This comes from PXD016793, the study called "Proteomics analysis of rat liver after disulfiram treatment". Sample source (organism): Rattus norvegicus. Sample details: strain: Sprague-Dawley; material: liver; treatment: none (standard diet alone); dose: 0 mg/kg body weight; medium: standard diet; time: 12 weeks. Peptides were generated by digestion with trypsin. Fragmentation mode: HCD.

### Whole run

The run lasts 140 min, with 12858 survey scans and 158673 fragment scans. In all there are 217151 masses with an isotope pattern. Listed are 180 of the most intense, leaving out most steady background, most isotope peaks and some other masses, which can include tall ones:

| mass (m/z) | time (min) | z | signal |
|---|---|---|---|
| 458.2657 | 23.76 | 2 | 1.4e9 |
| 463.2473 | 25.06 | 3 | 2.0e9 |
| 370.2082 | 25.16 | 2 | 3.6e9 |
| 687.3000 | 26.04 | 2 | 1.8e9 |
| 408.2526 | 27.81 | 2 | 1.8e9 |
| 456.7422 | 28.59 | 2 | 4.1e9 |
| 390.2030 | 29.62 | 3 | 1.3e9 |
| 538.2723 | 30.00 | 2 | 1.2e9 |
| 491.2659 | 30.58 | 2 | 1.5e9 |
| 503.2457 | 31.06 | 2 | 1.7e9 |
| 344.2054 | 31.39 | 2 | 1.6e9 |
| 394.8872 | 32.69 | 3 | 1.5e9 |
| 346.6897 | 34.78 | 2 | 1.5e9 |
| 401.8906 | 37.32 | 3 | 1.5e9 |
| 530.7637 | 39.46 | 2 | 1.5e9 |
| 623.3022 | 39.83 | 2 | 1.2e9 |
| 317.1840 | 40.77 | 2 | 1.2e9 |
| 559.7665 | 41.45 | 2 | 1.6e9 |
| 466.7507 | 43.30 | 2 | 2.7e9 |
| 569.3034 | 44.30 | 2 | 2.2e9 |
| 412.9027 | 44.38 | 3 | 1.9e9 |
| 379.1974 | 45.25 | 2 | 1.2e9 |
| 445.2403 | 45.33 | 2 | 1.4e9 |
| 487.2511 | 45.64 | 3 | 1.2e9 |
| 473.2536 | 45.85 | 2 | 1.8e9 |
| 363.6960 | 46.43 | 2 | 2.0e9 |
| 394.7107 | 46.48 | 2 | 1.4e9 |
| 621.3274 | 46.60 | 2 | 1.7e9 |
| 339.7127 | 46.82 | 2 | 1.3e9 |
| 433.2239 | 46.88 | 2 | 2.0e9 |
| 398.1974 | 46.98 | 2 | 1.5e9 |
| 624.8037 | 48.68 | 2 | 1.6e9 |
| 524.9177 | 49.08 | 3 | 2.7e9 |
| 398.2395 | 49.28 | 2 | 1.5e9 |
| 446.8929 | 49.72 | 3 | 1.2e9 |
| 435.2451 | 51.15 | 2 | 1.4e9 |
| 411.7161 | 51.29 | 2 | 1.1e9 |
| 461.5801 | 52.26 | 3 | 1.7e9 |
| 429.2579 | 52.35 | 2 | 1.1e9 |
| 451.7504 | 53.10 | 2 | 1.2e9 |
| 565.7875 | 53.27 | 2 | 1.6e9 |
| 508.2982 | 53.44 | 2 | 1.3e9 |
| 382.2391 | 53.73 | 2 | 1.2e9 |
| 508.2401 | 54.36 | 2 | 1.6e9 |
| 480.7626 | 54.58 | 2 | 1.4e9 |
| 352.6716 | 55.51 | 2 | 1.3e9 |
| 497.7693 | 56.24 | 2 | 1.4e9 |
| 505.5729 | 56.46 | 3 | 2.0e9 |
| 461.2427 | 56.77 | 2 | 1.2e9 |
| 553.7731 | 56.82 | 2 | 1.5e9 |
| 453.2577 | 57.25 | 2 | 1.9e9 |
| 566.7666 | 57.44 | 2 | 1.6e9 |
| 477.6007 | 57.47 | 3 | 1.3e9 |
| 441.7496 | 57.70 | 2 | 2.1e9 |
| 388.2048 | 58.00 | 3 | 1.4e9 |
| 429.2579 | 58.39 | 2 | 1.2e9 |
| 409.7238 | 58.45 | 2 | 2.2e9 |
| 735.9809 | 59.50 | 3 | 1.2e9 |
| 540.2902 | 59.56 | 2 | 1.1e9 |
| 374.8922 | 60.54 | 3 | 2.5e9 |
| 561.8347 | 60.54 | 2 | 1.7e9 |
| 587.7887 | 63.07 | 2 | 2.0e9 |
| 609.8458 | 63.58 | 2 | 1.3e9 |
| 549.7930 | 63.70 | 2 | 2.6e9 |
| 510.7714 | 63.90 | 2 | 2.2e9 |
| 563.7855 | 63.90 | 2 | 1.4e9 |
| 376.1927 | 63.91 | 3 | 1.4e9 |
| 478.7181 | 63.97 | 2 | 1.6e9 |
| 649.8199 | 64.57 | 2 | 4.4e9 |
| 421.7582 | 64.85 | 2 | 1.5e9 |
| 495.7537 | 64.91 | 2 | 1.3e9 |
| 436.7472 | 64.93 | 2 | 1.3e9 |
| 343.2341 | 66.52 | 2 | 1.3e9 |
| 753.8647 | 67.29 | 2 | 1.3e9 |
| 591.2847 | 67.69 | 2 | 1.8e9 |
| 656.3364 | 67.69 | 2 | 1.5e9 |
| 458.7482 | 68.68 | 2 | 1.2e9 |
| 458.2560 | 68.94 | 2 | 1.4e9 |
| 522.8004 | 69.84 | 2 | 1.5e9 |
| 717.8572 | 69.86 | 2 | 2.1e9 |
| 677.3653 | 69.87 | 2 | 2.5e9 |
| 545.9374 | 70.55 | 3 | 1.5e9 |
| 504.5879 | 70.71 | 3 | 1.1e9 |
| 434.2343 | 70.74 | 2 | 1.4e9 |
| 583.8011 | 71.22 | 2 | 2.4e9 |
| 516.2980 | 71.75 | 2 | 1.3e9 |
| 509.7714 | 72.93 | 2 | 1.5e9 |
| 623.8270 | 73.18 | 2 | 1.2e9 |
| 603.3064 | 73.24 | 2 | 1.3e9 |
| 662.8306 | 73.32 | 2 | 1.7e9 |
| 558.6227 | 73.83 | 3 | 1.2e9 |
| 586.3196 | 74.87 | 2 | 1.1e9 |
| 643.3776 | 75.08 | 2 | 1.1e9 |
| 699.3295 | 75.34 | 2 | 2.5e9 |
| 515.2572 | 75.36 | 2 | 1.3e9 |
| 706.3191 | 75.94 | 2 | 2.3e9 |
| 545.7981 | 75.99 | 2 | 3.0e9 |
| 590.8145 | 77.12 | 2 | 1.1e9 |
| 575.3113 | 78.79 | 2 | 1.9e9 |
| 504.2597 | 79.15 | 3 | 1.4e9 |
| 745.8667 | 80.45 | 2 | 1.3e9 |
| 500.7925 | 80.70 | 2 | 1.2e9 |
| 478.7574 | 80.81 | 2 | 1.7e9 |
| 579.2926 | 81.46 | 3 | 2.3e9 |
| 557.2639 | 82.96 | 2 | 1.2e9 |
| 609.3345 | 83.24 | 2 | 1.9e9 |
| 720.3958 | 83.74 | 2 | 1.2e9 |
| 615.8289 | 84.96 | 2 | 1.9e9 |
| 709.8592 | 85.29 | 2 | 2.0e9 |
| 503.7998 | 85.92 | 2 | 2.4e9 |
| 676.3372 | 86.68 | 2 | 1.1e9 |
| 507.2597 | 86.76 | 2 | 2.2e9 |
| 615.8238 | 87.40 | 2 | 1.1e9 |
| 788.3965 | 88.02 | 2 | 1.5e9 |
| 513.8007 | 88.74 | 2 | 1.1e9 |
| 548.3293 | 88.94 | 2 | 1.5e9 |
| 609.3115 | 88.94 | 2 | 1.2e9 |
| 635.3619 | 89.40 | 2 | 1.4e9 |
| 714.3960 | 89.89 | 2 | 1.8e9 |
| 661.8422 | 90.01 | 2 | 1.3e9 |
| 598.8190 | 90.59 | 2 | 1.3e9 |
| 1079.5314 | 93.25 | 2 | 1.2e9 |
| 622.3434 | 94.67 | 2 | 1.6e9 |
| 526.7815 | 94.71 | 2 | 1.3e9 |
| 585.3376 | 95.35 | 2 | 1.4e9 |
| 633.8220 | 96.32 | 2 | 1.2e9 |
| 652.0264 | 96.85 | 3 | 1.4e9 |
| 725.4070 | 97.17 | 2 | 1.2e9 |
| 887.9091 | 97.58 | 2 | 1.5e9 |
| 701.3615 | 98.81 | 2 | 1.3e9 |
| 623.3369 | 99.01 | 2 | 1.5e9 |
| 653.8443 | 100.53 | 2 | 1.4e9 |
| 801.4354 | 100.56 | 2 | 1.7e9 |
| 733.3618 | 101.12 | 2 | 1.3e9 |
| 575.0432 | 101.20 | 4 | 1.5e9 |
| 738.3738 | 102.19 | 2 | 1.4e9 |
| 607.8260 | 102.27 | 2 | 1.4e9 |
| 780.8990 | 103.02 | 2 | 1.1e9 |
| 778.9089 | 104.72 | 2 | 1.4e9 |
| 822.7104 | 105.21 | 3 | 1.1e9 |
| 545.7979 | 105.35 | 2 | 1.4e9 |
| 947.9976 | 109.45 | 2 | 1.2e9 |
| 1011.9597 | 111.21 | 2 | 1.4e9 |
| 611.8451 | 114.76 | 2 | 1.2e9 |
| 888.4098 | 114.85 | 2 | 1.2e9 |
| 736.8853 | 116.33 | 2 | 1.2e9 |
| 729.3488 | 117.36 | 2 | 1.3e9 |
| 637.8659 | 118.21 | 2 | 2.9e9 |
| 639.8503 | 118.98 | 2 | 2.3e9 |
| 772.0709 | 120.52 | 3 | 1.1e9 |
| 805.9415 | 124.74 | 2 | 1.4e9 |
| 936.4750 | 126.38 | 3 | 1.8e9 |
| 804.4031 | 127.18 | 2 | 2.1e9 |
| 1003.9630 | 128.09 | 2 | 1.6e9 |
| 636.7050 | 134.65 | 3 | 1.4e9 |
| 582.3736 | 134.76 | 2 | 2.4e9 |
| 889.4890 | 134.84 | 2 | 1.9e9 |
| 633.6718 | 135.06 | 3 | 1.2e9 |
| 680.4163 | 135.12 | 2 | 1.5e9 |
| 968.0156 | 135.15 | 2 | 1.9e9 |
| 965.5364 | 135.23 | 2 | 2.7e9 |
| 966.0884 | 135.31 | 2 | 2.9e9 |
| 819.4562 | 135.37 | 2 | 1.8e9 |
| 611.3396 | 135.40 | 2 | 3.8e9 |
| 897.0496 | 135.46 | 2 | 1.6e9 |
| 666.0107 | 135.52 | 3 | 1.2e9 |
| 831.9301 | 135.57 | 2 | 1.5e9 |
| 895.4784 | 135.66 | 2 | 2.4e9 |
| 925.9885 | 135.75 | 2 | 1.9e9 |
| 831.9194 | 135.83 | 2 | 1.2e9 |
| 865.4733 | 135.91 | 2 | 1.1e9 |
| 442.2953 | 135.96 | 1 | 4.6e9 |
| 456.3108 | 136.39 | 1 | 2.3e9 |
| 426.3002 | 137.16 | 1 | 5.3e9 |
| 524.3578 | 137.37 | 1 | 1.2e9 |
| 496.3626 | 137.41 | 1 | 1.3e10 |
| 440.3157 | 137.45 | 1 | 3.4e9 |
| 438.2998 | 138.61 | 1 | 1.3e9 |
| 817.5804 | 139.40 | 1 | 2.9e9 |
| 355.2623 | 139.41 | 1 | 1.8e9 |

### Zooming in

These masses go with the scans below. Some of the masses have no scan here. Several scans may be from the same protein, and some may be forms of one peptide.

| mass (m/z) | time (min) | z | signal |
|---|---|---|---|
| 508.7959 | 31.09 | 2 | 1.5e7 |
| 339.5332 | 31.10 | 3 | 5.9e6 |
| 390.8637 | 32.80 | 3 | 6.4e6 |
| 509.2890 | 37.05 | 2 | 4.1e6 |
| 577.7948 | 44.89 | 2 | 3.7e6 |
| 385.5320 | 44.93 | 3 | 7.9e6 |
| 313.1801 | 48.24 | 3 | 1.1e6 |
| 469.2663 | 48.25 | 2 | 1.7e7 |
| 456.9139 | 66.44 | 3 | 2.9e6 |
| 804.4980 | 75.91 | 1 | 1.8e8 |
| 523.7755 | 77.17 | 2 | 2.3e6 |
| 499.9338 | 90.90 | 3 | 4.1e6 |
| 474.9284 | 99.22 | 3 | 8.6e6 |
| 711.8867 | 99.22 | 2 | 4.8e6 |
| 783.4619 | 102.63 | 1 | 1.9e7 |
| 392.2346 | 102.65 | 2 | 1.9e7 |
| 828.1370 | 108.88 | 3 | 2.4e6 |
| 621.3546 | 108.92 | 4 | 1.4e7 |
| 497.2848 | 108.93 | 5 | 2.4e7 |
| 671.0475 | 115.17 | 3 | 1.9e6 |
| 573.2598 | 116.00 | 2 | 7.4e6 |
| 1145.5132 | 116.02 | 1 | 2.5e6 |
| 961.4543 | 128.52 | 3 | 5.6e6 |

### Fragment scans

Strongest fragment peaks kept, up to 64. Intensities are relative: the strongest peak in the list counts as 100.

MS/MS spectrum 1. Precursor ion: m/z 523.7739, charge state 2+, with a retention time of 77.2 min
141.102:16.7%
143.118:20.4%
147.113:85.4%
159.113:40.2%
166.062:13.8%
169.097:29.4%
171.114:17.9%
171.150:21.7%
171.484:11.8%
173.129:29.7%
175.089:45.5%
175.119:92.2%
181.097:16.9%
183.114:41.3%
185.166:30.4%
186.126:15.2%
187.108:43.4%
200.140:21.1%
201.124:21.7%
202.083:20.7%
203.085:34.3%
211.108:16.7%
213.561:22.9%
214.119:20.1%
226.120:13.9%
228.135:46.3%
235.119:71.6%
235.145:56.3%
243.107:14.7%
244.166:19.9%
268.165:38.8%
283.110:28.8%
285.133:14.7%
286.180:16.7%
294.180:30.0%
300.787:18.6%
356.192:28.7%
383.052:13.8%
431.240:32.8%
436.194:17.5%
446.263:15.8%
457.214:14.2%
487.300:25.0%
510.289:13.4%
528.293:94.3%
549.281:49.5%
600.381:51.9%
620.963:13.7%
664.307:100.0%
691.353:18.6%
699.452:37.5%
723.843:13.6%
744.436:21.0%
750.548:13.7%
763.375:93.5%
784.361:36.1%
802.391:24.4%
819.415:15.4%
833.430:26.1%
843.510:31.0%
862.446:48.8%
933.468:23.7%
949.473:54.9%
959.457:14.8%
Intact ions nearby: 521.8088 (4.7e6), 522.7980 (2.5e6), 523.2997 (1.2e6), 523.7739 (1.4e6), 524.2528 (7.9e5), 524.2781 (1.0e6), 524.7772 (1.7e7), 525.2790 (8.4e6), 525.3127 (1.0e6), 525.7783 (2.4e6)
Proposed sequence: LNQYPHFK
Probability: 0.99
Peaks accounted for: 147.113: y1+ | 294.180: y2+ | 431.240: y3+ | 528.293: y4+ | 691.353: y5+ | 819.415: y6+ | 933.468: y7+ | 228.135: b2+ | 356.192: b3+ | 802.391: y6-NH3+ | 211.108: b2-NH3+ | 200.140: a2+

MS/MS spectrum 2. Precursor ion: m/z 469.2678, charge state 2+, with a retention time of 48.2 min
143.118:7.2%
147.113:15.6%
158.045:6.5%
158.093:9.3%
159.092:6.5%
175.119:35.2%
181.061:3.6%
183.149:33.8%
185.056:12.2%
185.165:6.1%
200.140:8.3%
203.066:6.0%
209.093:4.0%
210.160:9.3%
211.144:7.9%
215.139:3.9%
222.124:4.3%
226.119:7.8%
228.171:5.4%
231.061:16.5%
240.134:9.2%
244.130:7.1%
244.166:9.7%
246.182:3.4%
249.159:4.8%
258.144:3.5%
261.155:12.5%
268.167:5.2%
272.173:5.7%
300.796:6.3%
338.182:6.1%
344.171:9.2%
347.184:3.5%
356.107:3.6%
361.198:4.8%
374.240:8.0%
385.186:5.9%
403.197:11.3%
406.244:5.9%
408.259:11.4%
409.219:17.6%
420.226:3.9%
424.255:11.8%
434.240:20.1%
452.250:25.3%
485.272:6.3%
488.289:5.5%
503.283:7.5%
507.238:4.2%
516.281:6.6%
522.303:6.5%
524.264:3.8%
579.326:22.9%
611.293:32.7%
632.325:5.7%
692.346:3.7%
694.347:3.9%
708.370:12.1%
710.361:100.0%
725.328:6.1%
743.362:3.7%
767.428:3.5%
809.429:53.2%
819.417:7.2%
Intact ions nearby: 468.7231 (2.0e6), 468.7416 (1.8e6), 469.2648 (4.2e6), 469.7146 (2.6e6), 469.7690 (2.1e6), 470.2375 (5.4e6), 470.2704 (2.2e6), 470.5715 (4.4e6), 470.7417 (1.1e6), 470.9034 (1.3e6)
Proposed sequence: KVVSYWR
Probability: 0.99
Peaks accounted for: 175.119: y1+ | 361.198: y2+ | 524.264: y3+ | 611.293: y4+ | 710.361: y5+ | 809.429: y6+ | 228.171: b2+ | 158.093: y1-NH3+ | 344.171: y2-NH3+ | 507.238: y3-NH3+ | 692.346: y5-H2O+ | 210.160: b2-H2O+ | 211.144: b2-NH3+ | 159.092: imm W

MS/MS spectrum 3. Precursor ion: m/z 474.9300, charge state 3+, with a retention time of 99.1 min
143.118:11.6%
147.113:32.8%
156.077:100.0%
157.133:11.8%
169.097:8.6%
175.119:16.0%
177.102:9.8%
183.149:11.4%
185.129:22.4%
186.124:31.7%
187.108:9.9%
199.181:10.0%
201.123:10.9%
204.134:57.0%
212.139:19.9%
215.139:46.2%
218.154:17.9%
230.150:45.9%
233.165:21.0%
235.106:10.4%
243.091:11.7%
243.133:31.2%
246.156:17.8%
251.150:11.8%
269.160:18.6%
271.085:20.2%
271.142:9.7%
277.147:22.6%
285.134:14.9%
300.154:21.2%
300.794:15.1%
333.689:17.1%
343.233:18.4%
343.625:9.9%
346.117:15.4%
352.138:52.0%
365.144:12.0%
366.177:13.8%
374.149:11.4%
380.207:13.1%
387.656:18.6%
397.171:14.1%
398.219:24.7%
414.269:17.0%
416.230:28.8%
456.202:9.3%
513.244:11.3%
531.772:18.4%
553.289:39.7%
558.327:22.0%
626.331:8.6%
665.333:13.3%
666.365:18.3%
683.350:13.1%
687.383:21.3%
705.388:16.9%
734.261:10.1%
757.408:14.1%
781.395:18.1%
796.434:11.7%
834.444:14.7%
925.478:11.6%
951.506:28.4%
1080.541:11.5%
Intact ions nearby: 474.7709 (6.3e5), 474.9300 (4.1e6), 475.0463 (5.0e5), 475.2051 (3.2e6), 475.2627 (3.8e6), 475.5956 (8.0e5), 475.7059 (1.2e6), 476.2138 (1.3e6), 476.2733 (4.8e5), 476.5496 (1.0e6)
Proposed sequence: TKIEGLDIHFIH
Probability: 0.99
Peaks accounted for: 156.077: y1+ | 269.160: y2+ | 416.230: y3+ | 553.289: y4+ | 277.147: y4++ | 666.365: y5+ | 333.689: y5++ | 781.395: y6+ | 951.506: y8+ | 1080.541: y9+ | 230.150: b2+ | 343.233: b3+ | 757.408: b7+ | 251.150: y2-H2O+ | 398.219: y3-H2O+ | 531.772: y9-H2O++ | 212.139: b2-H2O+ | 300.154: IEG internal | 366.177: DIH internal | 513.244: DIHF internal

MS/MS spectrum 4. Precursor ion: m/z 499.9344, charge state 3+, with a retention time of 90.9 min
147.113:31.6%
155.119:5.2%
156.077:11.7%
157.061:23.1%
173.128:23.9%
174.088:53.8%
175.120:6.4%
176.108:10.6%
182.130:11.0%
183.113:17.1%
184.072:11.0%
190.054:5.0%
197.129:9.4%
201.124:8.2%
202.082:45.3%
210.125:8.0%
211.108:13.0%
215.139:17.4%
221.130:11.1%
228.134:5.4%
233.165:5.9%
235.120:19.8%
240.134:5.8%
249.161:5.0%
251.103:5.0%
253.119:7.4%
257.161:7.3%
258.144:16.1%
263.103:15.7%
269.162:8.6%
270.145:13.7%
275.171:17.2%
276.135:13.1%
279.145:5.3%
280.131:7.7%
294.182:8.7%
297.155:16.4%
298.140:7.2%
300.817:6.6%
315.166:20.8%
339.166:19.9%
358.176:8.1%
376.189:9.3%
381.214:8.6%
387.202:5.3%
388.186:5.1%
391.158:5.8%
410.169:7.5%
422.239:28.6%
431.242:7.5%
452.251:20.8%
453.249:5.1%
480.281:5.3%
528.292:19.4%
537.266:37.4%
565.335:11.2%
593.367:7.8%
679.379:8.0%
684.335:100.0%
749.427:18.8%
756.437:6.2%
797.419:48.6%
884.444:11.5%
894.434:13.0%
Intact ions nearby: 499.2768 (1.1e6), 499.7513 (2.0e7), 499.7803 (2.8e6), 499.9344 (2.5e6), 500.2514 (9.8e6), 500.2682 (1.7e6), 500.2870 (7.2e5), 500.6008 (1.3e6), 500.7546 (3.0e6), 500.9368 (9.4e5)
Against scan 1, the neutral mass is about 451.25 Da heavier. The peaks in common include that scan's y1+, y2+, y3+ and y4+. Moved by the same mass: scan 1's b2+ to 679.379 (b6+ here).
Proposed sequence: QVE(-h2o)ILNQYPHFK
Probability: 0.80
Peaks accounted for: 147.113: y1+ | 294.182: y2+ | 431.242: y3+ | 528.292: y4+ | 228.134: b2+ | 339.166: b3+ | 452.251: b4+ | 565.335: b5+ | 679.379: b6+ | 210.125: b2-H2O+ | 211.108: b2-NH3+

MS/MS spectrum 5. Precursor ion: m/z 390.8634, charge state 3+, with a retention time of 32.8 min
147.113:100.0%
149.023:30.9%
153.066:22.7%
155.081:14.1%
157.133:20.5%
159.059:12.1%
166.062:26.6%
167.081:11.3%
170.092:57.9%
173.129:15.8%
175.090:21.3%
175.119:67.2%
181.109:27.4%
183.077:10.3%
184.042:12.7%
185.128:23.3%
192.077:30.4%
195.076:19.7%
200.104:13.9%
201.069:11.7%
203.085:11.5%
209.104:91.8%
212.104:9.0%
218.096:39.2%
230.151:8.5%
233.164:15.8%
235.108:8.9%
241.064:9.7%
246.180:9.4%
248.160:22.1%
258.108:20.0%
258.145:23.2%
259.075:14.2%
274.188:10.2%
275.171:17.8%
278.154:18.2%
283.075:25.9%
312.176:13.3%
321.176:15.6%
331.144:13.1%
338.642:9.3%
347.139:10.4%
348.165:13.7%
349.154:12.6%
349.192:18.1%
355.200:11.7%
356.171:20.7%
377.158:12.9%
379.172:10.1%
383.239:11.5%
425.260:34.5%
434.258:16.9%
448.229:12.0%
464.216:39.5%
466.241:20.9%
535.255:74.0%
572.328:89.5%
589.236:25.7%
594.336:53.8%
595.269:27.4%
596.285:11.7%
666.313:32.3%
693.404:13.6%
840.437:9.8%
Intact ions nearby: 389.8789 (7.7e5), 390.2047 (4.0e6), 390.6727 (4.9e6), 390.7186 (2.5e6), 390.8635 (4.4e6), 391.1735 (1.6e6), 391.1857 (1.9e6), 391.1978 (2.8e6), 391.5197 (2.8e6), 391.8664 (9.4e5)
Proposed sequence: MAQM(ox)VPNHVK
Probability: 0.98
Peaks accounted for: 147.113: y1+ | 246.180: y2+ | 383.239: y3+ | 594.336: y5+ | 693.404: y6+ | 840.437: y7+ | 203.085: b2+ | 331.144: b3+ | 175.090: a2+

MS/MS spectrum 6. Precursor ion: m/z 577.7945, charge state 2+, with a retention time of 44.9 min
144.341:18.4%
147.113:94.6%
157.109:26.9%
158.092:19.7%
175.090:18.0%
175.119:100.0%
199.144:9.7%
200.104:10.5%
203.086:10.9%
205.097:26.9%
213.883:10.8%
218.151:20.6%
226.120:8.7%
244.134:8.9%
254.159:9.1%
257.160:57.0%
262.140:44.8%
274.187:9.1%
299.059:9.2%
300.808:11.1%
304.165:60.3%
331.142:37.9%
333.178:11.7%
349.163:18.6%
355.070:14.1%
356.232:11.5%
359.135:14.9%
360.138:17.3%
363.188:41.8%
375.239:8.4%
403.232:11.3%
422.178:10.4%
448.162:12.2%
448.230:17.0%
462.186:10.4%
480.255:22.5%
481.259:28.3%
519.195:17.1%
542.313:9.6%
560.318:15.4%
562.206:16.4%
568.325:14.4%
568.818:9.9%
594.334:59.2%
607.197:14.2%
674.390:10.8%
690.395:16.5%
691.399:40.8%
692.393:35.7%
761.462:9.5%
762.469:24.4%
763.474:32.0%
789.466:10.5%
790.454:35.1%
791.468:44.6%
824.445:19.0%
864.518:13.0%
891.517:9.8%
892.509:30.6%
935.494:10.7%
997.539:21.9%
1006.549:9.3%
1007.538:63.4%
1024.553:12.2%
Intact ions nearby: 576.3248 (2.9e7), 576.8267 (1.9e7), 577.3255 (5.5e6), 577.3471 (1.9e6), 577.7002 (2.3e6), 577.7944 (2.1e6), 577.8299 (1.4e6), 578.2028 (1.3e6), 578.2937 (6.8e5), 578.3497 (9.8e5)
Compared with scan 5, the neutral mass is about 15.99 Da lighter. Recurring here: scan 5's b2+, b3+, y1+ and y5+. Moved by the same mass: scan 5's y7+ to 824.445.
Proposed sequence: MAQMVPNHVK
Probability: 0.95
Peaks accounted for: 147.113: y1+ | 594.334: y5+ | 824.445: y7+ | 203.086: b2+ | 331.142: b3+ | 462.186: b4+ | 480.255: y4-NH3+ | 935.494: y8-NH3+ | 175.090: a2+

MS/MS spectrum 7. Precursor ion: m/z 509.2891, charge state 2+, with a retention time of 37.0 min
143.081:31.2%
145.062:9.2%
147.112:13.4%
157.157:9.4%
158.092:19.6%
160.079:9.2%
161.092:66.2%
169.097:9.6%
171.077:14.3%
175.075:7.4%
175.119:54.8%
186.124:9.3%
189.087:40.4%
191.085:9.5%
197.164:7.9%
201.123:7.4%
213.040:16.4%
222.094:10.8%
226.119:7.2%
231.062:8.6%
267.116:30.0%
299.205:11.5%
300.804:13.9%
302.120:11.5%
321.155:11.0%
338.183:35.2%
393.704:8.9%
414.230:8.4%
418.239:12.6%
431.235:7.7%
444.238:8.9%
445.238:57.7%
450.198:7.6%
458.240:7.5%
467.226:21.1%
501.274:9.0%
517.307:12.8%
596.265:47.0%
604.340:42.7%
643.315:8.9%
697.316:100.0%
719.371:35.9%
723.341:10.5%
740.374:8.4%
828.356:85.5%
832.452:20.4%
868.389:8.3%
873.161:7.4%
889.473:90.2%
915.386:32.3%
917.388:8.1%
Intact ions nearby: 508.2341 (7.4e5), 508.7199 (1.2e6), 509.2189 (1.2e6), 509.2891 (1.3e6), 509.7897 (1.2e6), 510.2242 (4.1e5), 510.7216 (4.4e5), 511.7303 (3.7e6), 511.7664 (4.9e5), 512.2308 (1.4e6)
Proposed sequence: KGLN(deam)SVATAR
Probability: 0.99
Peaks accounted for: 175.119: y1+ | 418.239: y4+ | 517.307: y5+ | 604.340: y6+ | 719.371: y7+ | 832.452: y8+ | 889.473: y9+ | 445.238: y9++ | 186.124: b2+ | 299.205: b3+ | 414.230: b4+ | 501.274: b5+ | 158.092: y1-NH3+ | 169.097: b2-NH3+

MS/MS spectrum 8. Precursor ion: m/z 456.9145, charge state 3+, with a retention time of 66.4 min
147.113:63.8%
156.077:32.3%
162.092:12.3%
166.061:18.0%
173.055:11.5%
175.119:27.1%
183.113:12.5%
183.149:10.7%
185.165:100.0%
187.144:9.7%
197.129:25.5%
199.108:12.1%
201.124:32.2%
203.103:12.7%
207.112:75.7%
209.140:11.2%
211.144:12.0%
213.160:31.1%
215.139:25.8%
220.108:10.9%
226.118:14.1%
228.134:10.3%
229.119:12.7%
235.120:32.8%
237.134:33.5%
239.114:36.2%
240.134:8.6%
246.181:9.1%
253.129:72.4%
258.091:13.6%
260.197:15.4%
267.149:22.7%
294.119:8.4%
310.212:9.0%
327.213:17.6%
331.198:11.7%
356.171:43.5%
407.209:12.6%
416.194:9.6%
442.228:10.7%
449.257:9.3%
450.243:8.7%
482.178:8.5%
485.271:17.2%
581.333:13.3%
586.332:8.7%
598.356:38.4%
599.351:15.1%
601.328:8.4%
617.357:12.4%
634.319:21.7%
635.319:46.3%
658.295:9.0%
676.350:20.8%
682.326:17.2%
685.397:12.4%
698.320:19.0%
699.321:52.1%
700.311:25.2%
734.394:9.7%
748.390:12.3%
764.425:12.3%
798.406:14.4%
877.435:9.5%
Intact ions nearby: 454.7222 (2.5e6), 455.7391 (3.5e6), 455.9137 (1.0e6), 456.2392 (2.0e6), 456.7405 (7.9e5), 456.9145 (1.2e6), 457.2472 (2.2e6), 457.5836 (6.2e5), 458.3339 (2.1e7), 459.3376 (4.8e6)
Proposed sequence: KQVEILNQYPH
Probability: 0.90
Peaks accounted for: 156.077: y1+ | 253.129: y2+ | 416.194: y3+ | 658.295: y5+ | 485.271: b4+ | 598.356: b5+ | 235.120: y2-H2O+ | 240.134: b2-NH3+ | 581.333: b5-NH3+

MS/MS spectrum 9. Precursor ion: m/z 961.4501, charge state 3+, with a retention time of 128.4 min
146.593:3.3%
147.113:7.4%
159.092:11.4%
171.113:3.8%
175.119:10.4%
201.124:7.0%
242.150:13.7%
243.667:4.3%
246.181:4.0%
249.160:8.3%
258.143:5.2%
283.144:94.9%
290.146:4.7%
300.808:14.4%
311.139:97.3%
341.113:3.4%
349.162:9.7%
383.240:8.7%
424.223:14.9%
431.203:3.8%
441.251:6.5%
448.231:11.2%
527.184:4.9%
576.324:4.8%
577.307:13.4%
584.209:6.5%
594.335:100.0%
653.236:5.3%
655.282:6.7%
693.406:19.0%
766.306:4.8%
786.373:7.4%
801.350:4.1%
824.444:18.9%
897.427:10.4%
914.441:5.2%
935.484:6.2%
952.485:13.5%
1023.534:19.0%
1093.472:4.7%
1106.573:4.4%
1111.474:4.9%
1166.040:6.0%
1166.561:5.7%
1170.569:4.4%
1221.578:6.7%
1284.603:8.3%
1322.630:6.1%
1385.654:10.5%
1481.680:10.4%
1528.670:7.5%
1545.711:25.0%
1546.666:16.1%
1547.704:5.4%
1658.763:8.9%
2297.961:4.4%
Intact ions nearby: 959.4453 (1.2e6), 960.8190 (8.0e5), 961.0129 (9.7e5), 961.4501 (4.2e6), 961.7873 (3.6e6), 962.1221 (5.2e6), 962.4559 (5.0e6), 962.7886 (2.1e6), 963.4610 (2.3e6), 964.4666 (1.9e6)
Against scan 5, the neutral mass is about 1711.76 Da heavier. Recurring here: scan 5's y1+, y2+, y3+, y5+ and y6+.
Proposed sequence: FYIQGGDWGSLIC(cam)TNM(ox)AQMVPNHVK
Probability: 0.99
Peaks accounted for: 147.113: y1+ | 246.181: y2+ | 383.240: y3+ | 594.335: y5+ | 693.406: y6+ | 824.444: y7+ | 952.485: y8+ | 1023.534: y9+ | 1170.569: y10+ | 1284.603: y11+ | 1385.654: y12+ | 1545.711: y13+ | 1658.763: y14+ | 1166.040: y21++ | 311.139: b2+ | 424.223: b3+ | 1111.474: b10+ | 577.307: y5-NH3+ | 935.484: y8-NH3+ | 1106.573: y10-CH4SO+ | 1528.670: y13-NH3+ | 1221.578: y22-NH3++ | 1093.472: b10-H2O+ | 283.144: a2+ | 201.124: SL internal | 242.150: IQ internal | 258.143: GSL internal | 349.162: PNH internal | 448.231: VPNH internal | 159.092: imm W

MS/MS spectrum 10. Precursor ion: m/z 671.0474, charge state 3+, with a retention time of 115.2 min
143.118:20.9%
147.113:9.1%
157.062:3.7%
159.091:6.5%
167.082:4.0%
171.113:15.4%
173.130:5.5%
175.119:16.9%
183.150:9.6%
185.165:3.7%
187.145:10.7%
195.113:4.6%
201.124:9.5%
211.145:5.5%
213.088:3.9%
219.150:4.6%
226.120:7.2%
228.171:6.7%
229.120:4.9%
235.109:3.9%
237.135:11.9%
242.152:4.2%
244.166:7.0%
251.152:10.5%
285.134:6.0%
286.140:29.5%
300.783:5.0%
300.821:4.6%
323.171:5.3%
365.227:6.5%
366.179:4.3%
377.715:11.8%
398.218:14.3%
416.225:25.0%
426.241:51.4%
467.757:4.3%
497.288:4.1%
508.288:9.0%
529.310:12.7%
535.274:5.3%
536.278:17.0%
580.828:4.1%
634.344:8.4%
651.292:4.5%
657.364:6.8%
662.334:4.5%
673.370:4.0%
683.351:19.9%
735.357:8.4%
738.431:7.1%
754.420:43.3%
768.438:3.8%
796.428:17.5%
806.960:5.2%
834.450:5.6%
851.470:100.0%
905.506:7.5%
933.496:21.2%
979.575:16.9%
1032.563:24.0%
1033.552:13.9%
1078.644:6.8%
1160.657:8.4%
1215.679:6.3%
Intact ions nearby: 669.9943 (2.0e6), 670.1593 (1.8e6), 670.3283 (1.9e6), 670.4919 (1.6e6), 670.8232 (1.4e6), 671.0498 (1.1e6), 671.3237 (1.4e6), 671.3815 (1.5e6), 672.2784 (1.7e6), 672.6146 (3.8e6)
Proposed sequence: GLDIHFIHVKPPQLPSGR
Probability: 0.99
Peaks accounted for: 175.119: y1+ | 416.225: y4+ | 529.310: y5+ | 657.364: y6+ | 754.420: y7+ | 377.715: y7++ | 851.470: y8+ | 426.241: y8++ | 979.575: y9+ | 1078.644: y10+ | 738.431: y13++ | 806.960: y14++ | 171.113: b2+ | 286.140: b3+ | 536.278: b5+ | 683.351: b6+ | 796.428: b7+ | 933.496: b8+ | 1032.563: b9+ | 1160.657: b10+ | 580.828: b10++ | 398.218: y4-H2O+ | 834.450: y8-NH3+ | 143.118: a2+ | 508.288: a5+ | 768.438: a7+ | 905.506: a8+ | 183.150: LP-CO internal | 195.113: PP internal | 201.124: LD-CO internal | 211.145: LP internal | 226.120: PQ internal | 228.171: VK internal | 229.120: LD internal | 237.135: HV internal | 242.152: QL internal | 251.152: IH internal | 285.134: HF internal | 323.171: PPQ internal | 365.227: HVK internal | 366.179: DIH internal | 497.288: FIHV internal | 535.274: HFIH internal

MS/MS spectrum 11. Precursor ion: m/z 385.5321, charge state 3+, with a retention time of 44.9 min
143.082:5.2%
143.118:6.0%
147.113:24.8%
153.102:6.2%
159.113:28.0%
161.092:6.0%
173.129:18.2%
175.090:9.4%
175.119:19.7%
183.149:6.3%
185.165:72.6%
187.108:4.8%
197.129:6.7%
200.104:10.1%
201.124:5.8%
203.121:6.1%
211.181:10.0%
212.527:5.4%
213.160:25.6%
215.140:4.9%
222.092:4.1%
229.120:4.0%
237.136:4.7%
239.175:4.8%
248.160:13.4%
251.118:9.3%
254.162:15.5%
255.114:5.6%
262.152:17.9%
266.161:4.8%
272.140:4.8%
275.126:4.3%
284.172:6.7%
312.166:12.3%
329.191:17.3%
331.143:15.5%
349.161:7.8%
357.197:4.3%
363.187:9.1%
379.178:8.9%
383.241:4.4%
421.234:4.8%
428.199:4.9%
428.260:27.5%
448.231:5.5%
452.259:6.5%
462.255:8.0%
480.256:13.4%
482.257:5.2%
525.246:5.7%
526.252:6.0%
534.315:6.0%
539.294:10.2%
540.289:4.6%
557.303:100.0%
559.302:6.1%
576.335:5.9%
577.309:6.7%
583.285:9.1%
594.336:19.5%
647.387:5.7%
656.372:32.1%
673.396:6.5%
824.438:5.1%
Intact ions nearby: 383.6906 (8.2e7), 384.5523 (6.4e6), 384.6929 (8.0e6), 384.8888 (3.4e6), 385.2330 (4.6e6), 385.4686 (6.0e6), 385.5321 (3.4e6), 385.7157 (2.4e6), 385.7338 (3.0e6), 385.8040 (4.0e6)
Same neutral mass as scan 6, at another charge and at about the same time. Recurring here: that scan's b3+, y1+, y5+ and y7+.
Proposed sequence: MAQMVPNHVK
Probability: 0.90
Peaks accounted for: 147.113: y1+ | 383.241: y3+ | 594.336: y5+ | 824.438: y7+ | 331.143: b3+ | 480.256: y4-NH3+ | 577.309: y5-NH3+ | 175.090: a2+

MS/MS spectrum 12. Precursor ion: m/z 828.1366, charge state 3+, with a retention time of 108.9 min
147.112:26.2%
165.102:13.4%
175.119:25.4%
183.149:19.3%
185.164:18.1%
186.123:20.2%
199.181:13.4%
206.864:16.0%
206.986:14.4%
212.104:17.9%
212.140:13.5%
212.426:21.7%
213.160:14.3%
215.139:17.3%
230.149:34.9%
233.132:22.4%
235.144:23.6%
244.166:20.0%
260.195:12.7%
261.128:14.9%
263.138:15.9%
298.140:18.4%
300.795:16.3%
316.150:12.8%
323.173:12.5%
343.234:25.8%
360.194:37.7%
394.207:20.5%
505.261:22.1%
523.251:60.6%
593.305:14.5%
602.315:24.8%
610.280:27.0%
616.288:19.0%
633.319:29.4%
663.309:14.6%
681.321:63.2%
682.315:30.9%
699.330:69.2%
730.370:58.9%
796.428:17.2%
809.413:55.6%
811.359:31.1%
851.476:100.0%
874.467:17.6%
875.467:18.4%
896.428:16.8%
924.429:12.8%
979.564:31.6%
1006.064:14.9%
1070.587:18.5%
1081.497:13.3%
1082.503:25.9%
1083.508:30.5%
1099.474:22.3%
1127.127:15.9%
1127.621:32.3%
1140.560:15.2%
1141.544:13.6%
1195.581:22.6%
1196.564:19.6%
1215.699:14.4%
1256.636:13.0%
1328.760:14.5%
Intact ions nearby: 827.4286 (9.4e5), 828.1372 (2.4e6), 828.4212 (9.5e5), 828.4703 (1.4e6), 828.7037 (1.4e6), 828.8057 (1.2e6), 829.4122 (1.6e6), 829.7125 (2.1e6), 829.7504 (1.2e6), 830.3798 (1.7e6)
Relative to scan 10, the neutral mass is about 471.27 Da heavier. The peaks in common include that scan's y1+, y8+ and y9+.
Proposed sequence: TKIEGLDIHFIHVKPPQLPSGR
Probability: 0.90
Peaks accounted for: 175.119: y1+ | 851.476: y8+ | 979.564: y9+ | 1215.699: y11+ | 1006.064: y18++ | 1070.587: y19++ | 1127.127: y20++ | 230.149: b2+ | 343.234: b3+ | 212.140: b2-H2O+ | 1127.621: y20++ isotope

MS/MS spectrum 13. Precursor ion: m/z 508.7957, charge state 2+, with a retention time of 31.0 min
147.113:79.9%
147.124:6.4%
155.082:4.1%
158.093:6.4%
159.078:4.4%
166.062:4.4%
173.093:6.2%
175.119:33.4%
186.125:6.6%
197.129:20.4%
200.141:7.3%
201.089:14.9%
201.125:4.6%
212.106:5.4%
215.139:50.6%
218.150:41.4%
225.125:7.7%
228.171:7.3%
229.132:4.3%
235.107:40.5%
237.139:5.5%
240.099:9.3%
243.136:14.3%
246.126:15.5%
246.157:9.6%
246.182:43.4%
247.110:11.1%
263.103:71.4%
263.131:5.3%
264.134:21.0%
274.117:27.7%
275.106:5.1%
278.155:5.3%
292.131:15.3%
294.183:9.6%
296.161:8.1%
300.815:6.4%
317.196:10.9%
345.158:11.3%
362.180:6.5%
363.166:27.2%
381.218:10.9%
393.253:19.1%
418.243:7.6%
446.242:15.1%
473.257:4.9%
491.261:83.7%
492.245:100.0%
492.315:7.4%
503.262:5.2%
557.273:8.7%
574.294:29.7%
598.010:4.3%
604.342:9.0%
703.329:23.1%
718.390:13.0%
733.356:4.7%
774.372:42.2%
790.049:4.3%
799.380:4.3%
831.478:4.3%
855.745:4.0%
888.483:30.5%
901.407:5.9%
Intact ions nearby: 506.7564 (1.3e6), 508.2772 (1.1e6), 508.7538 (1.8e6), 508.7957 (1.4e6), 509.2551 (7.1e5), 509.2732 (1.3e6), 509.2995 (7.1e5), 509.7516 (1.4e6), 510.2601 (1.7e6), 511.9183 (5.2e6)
Relative to scan 7, the neutral mass is about 0.99 Da lighter. Shared peaks include scan 7's b2+, y1+, y4+ and y6+. Shifted by that mass: scan 7's y7+ to 718.390, y8+ to 831.478, y9+ to 888.483.
Proposed sequence: KGLNSVATAR
Probability: 0.90
Peaks accounted for: 175.119: y1+ | 246.157: y2+ | 418.243: y4+ | 604.342: y6+ | 718.390: y7+ | 831.478: y8+ | 888.483: y9+ | 186.125: b2+ | 158.093: y1-NH3+ | 229.132: y2-NH3+

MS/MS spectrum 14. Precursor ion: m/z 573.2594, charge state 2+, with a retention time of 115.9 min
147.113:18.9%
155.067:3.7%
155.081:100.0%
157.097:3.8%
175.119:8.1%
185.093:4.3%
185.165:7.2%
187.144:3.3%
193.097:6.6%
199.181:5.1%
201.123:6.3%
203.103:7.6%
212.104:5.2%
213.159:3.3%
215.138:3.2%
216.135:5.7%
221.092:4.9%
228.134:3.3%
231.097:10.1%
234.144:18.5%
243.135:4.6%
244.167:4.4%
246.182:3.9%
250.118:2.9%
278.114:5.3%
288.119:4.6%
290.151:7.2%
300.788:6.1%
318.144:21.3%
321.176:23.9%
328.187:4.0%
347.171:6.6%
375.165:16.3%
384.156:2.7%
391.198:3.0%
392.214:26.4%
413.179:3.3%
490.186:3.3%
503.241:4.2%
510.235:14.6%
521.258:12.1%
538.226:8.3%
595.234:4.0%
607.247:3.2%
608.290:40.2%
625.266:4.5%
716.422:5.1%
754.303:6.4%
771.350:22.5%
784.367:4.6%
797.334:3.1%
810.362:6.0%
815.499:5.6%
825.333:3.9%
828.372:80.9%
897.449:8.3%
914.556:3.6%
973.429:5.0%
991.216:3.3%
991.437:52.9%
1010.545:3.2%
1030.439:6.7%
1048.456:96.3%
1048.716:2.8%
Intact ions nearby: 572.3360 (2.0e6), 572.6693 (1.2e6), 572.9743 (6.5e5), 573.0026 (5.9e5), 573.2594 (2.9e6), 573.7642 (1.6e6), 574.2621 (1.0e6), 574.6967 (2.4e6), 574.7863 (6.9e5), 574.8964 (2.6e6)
Proposed sequence: PGYGYSEASSK
Probability: 0.99
Peaks accounted for: 147.113: y1+ | 234.144: y2+ | 321.176: y3+ | 392.214: y4+ | 521.258: y5+ | 608.290: y6+ | 771.350: y7+ | 828.372: y8+ | 991.437: y9+ | 1048.456: y10+ | 155.081: b2+ | 318.144: b3+ | 375.165: b4+ | 538.226: b5+ | 625.266: b6+ | 754.303: b7+ | 825.333: b8+ | 216.135: y2-H2O+ | 503.241: y5-H2O+ | 810.362: y8-H2O+ | 973.429: y9-H2O+ | 1030.439: y10-H2O+ | 607.247: b6-H2O+ | 290.151: a3+ | 347.171: a4+ | 510.235: a5+ | 193.097: GY-CO internal | 221.092: GY internal | 278.114: GYG internal | 288.119: SEA internal | 384.156: YGY internal

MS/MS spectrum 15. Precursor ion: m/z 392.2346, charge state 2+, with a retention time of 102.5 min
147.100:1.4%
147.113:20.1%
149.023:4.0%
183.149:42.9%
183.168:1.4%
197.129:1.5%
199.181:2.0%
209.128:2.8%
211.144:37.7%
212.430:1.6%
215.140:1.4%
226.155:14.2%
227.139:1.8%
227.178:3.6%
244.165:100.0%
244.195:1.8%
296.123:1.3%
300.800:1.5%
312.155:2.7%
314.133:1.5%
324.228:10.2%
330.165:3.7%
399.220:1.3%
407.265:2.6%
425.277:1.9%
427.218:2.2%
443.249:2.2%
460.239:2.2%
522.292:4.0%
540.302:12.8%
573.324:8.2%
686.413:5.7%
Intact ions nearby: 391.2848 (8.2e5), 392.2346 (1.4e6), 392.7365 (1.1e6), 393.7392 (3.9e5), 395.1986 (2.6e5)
Proposed sequence: PLLTDPK
Probability: 0.99
Peaks accounted for: 147.113: y1+ | 244.165: y2+ | 460.239: y4+ | 573.324: y5+ | 686.413: y6+ | 211.144: b2+ | 324.228: b3+ | 425.277: b4+ | 540.302: b5+ | 226.155: y2-H2O+ | 227.139: y2-NH3+ | 407.265: b4-H2O+ | 522.292: b5-H2O+ | 183.149: a2+ | 197.129: LT-H2O internal | 215.140: LT internal | 296.123: TDP-H2O internal | 312.155: LTD-H2O internal | 314.133: TDP internal | 330.165: LTD internal | 427.218: LTDP internal | 443.249: LLTD internal

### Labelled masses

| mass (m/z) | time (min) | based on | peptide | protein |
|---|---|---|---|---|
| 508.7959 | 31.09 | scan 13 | KGLNSVATAR | Ephx1 |
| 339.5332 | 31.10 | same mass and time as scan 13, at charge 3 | KGLNSVATAR | Ephx1 |
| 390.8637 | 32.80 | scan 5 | MAQM(ox)VPNHVK | Ephx1 |
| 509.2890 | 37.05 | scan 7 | KGLN(deam)SVATAR | Ephx1 |
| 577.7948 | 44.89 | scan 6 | MAQMVPNHVK | Ephx1 |
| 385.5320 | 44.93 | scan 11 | MAQMVPNHVK | Ephx1 |
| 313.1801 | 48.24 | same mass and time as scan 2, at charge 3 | KVVSYWR | Ephx1 |
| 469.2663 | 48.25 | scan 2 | KVVSYWR | Ephx1 |
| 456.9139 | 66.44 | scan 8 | KQVEILNQYPH | Ephx1 |
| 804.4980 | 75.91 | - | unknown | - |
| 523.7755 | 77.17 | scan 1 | LNQYPHFK | Ephx1 |
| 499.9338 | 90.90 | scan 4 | QVE(-h2o)ILNQYPHFK (uncertain) | Ephx1, if the peptide is right |
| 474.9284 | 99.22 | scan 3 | TKIEGLDIHFIH | Ephx1 |
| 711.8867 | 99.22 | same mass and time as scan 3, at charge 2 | TKIEGLDIHFIH | Ephx1 |
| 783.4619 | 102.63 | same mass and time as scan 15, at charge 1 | PLLTDPK | Ephx1 |
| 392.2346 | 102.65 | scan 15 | PLLTDPK | Ephx1 |
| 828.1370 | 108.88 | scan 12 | TKIEGLDIHFIHVKPPQLPSGR | Ephx1 |
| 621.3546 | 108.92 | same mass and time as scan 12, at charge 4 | TKIEGLDIHFIHVKPPQLPSGR | Ephx1 |
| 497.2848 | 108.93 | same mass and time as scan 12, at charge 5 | TKIEGLDIHFIHVKPPQLPSGR | Ephx1 |
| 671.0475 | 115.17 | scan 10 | GLDIHFIHVKPPQLPSGR | Ephx1 |
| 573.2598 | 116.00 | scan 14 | PGYGYSEASSK | Ephx1 |
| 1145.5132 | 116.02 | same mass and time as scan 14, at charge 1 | PGYGYSEASSK | Ephx1 |
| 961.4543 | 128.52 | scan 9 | FYIQGGDWGSLIC(cam)TNM(ox)AQMVPNHVK | Ephx1 |

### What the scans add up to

- Scans 1, 2, 3, 5, 6, 7, 8, 9, 10, 11, 12, 13, 14 and 15: 11 peptides of Epoxide hydrolase 1 (Ephx1, P07687). These scans cover residues 92-98, 105-139, 162-168, 186-206 and 220-244 of its 455 residues. Scan 4 may belong here too.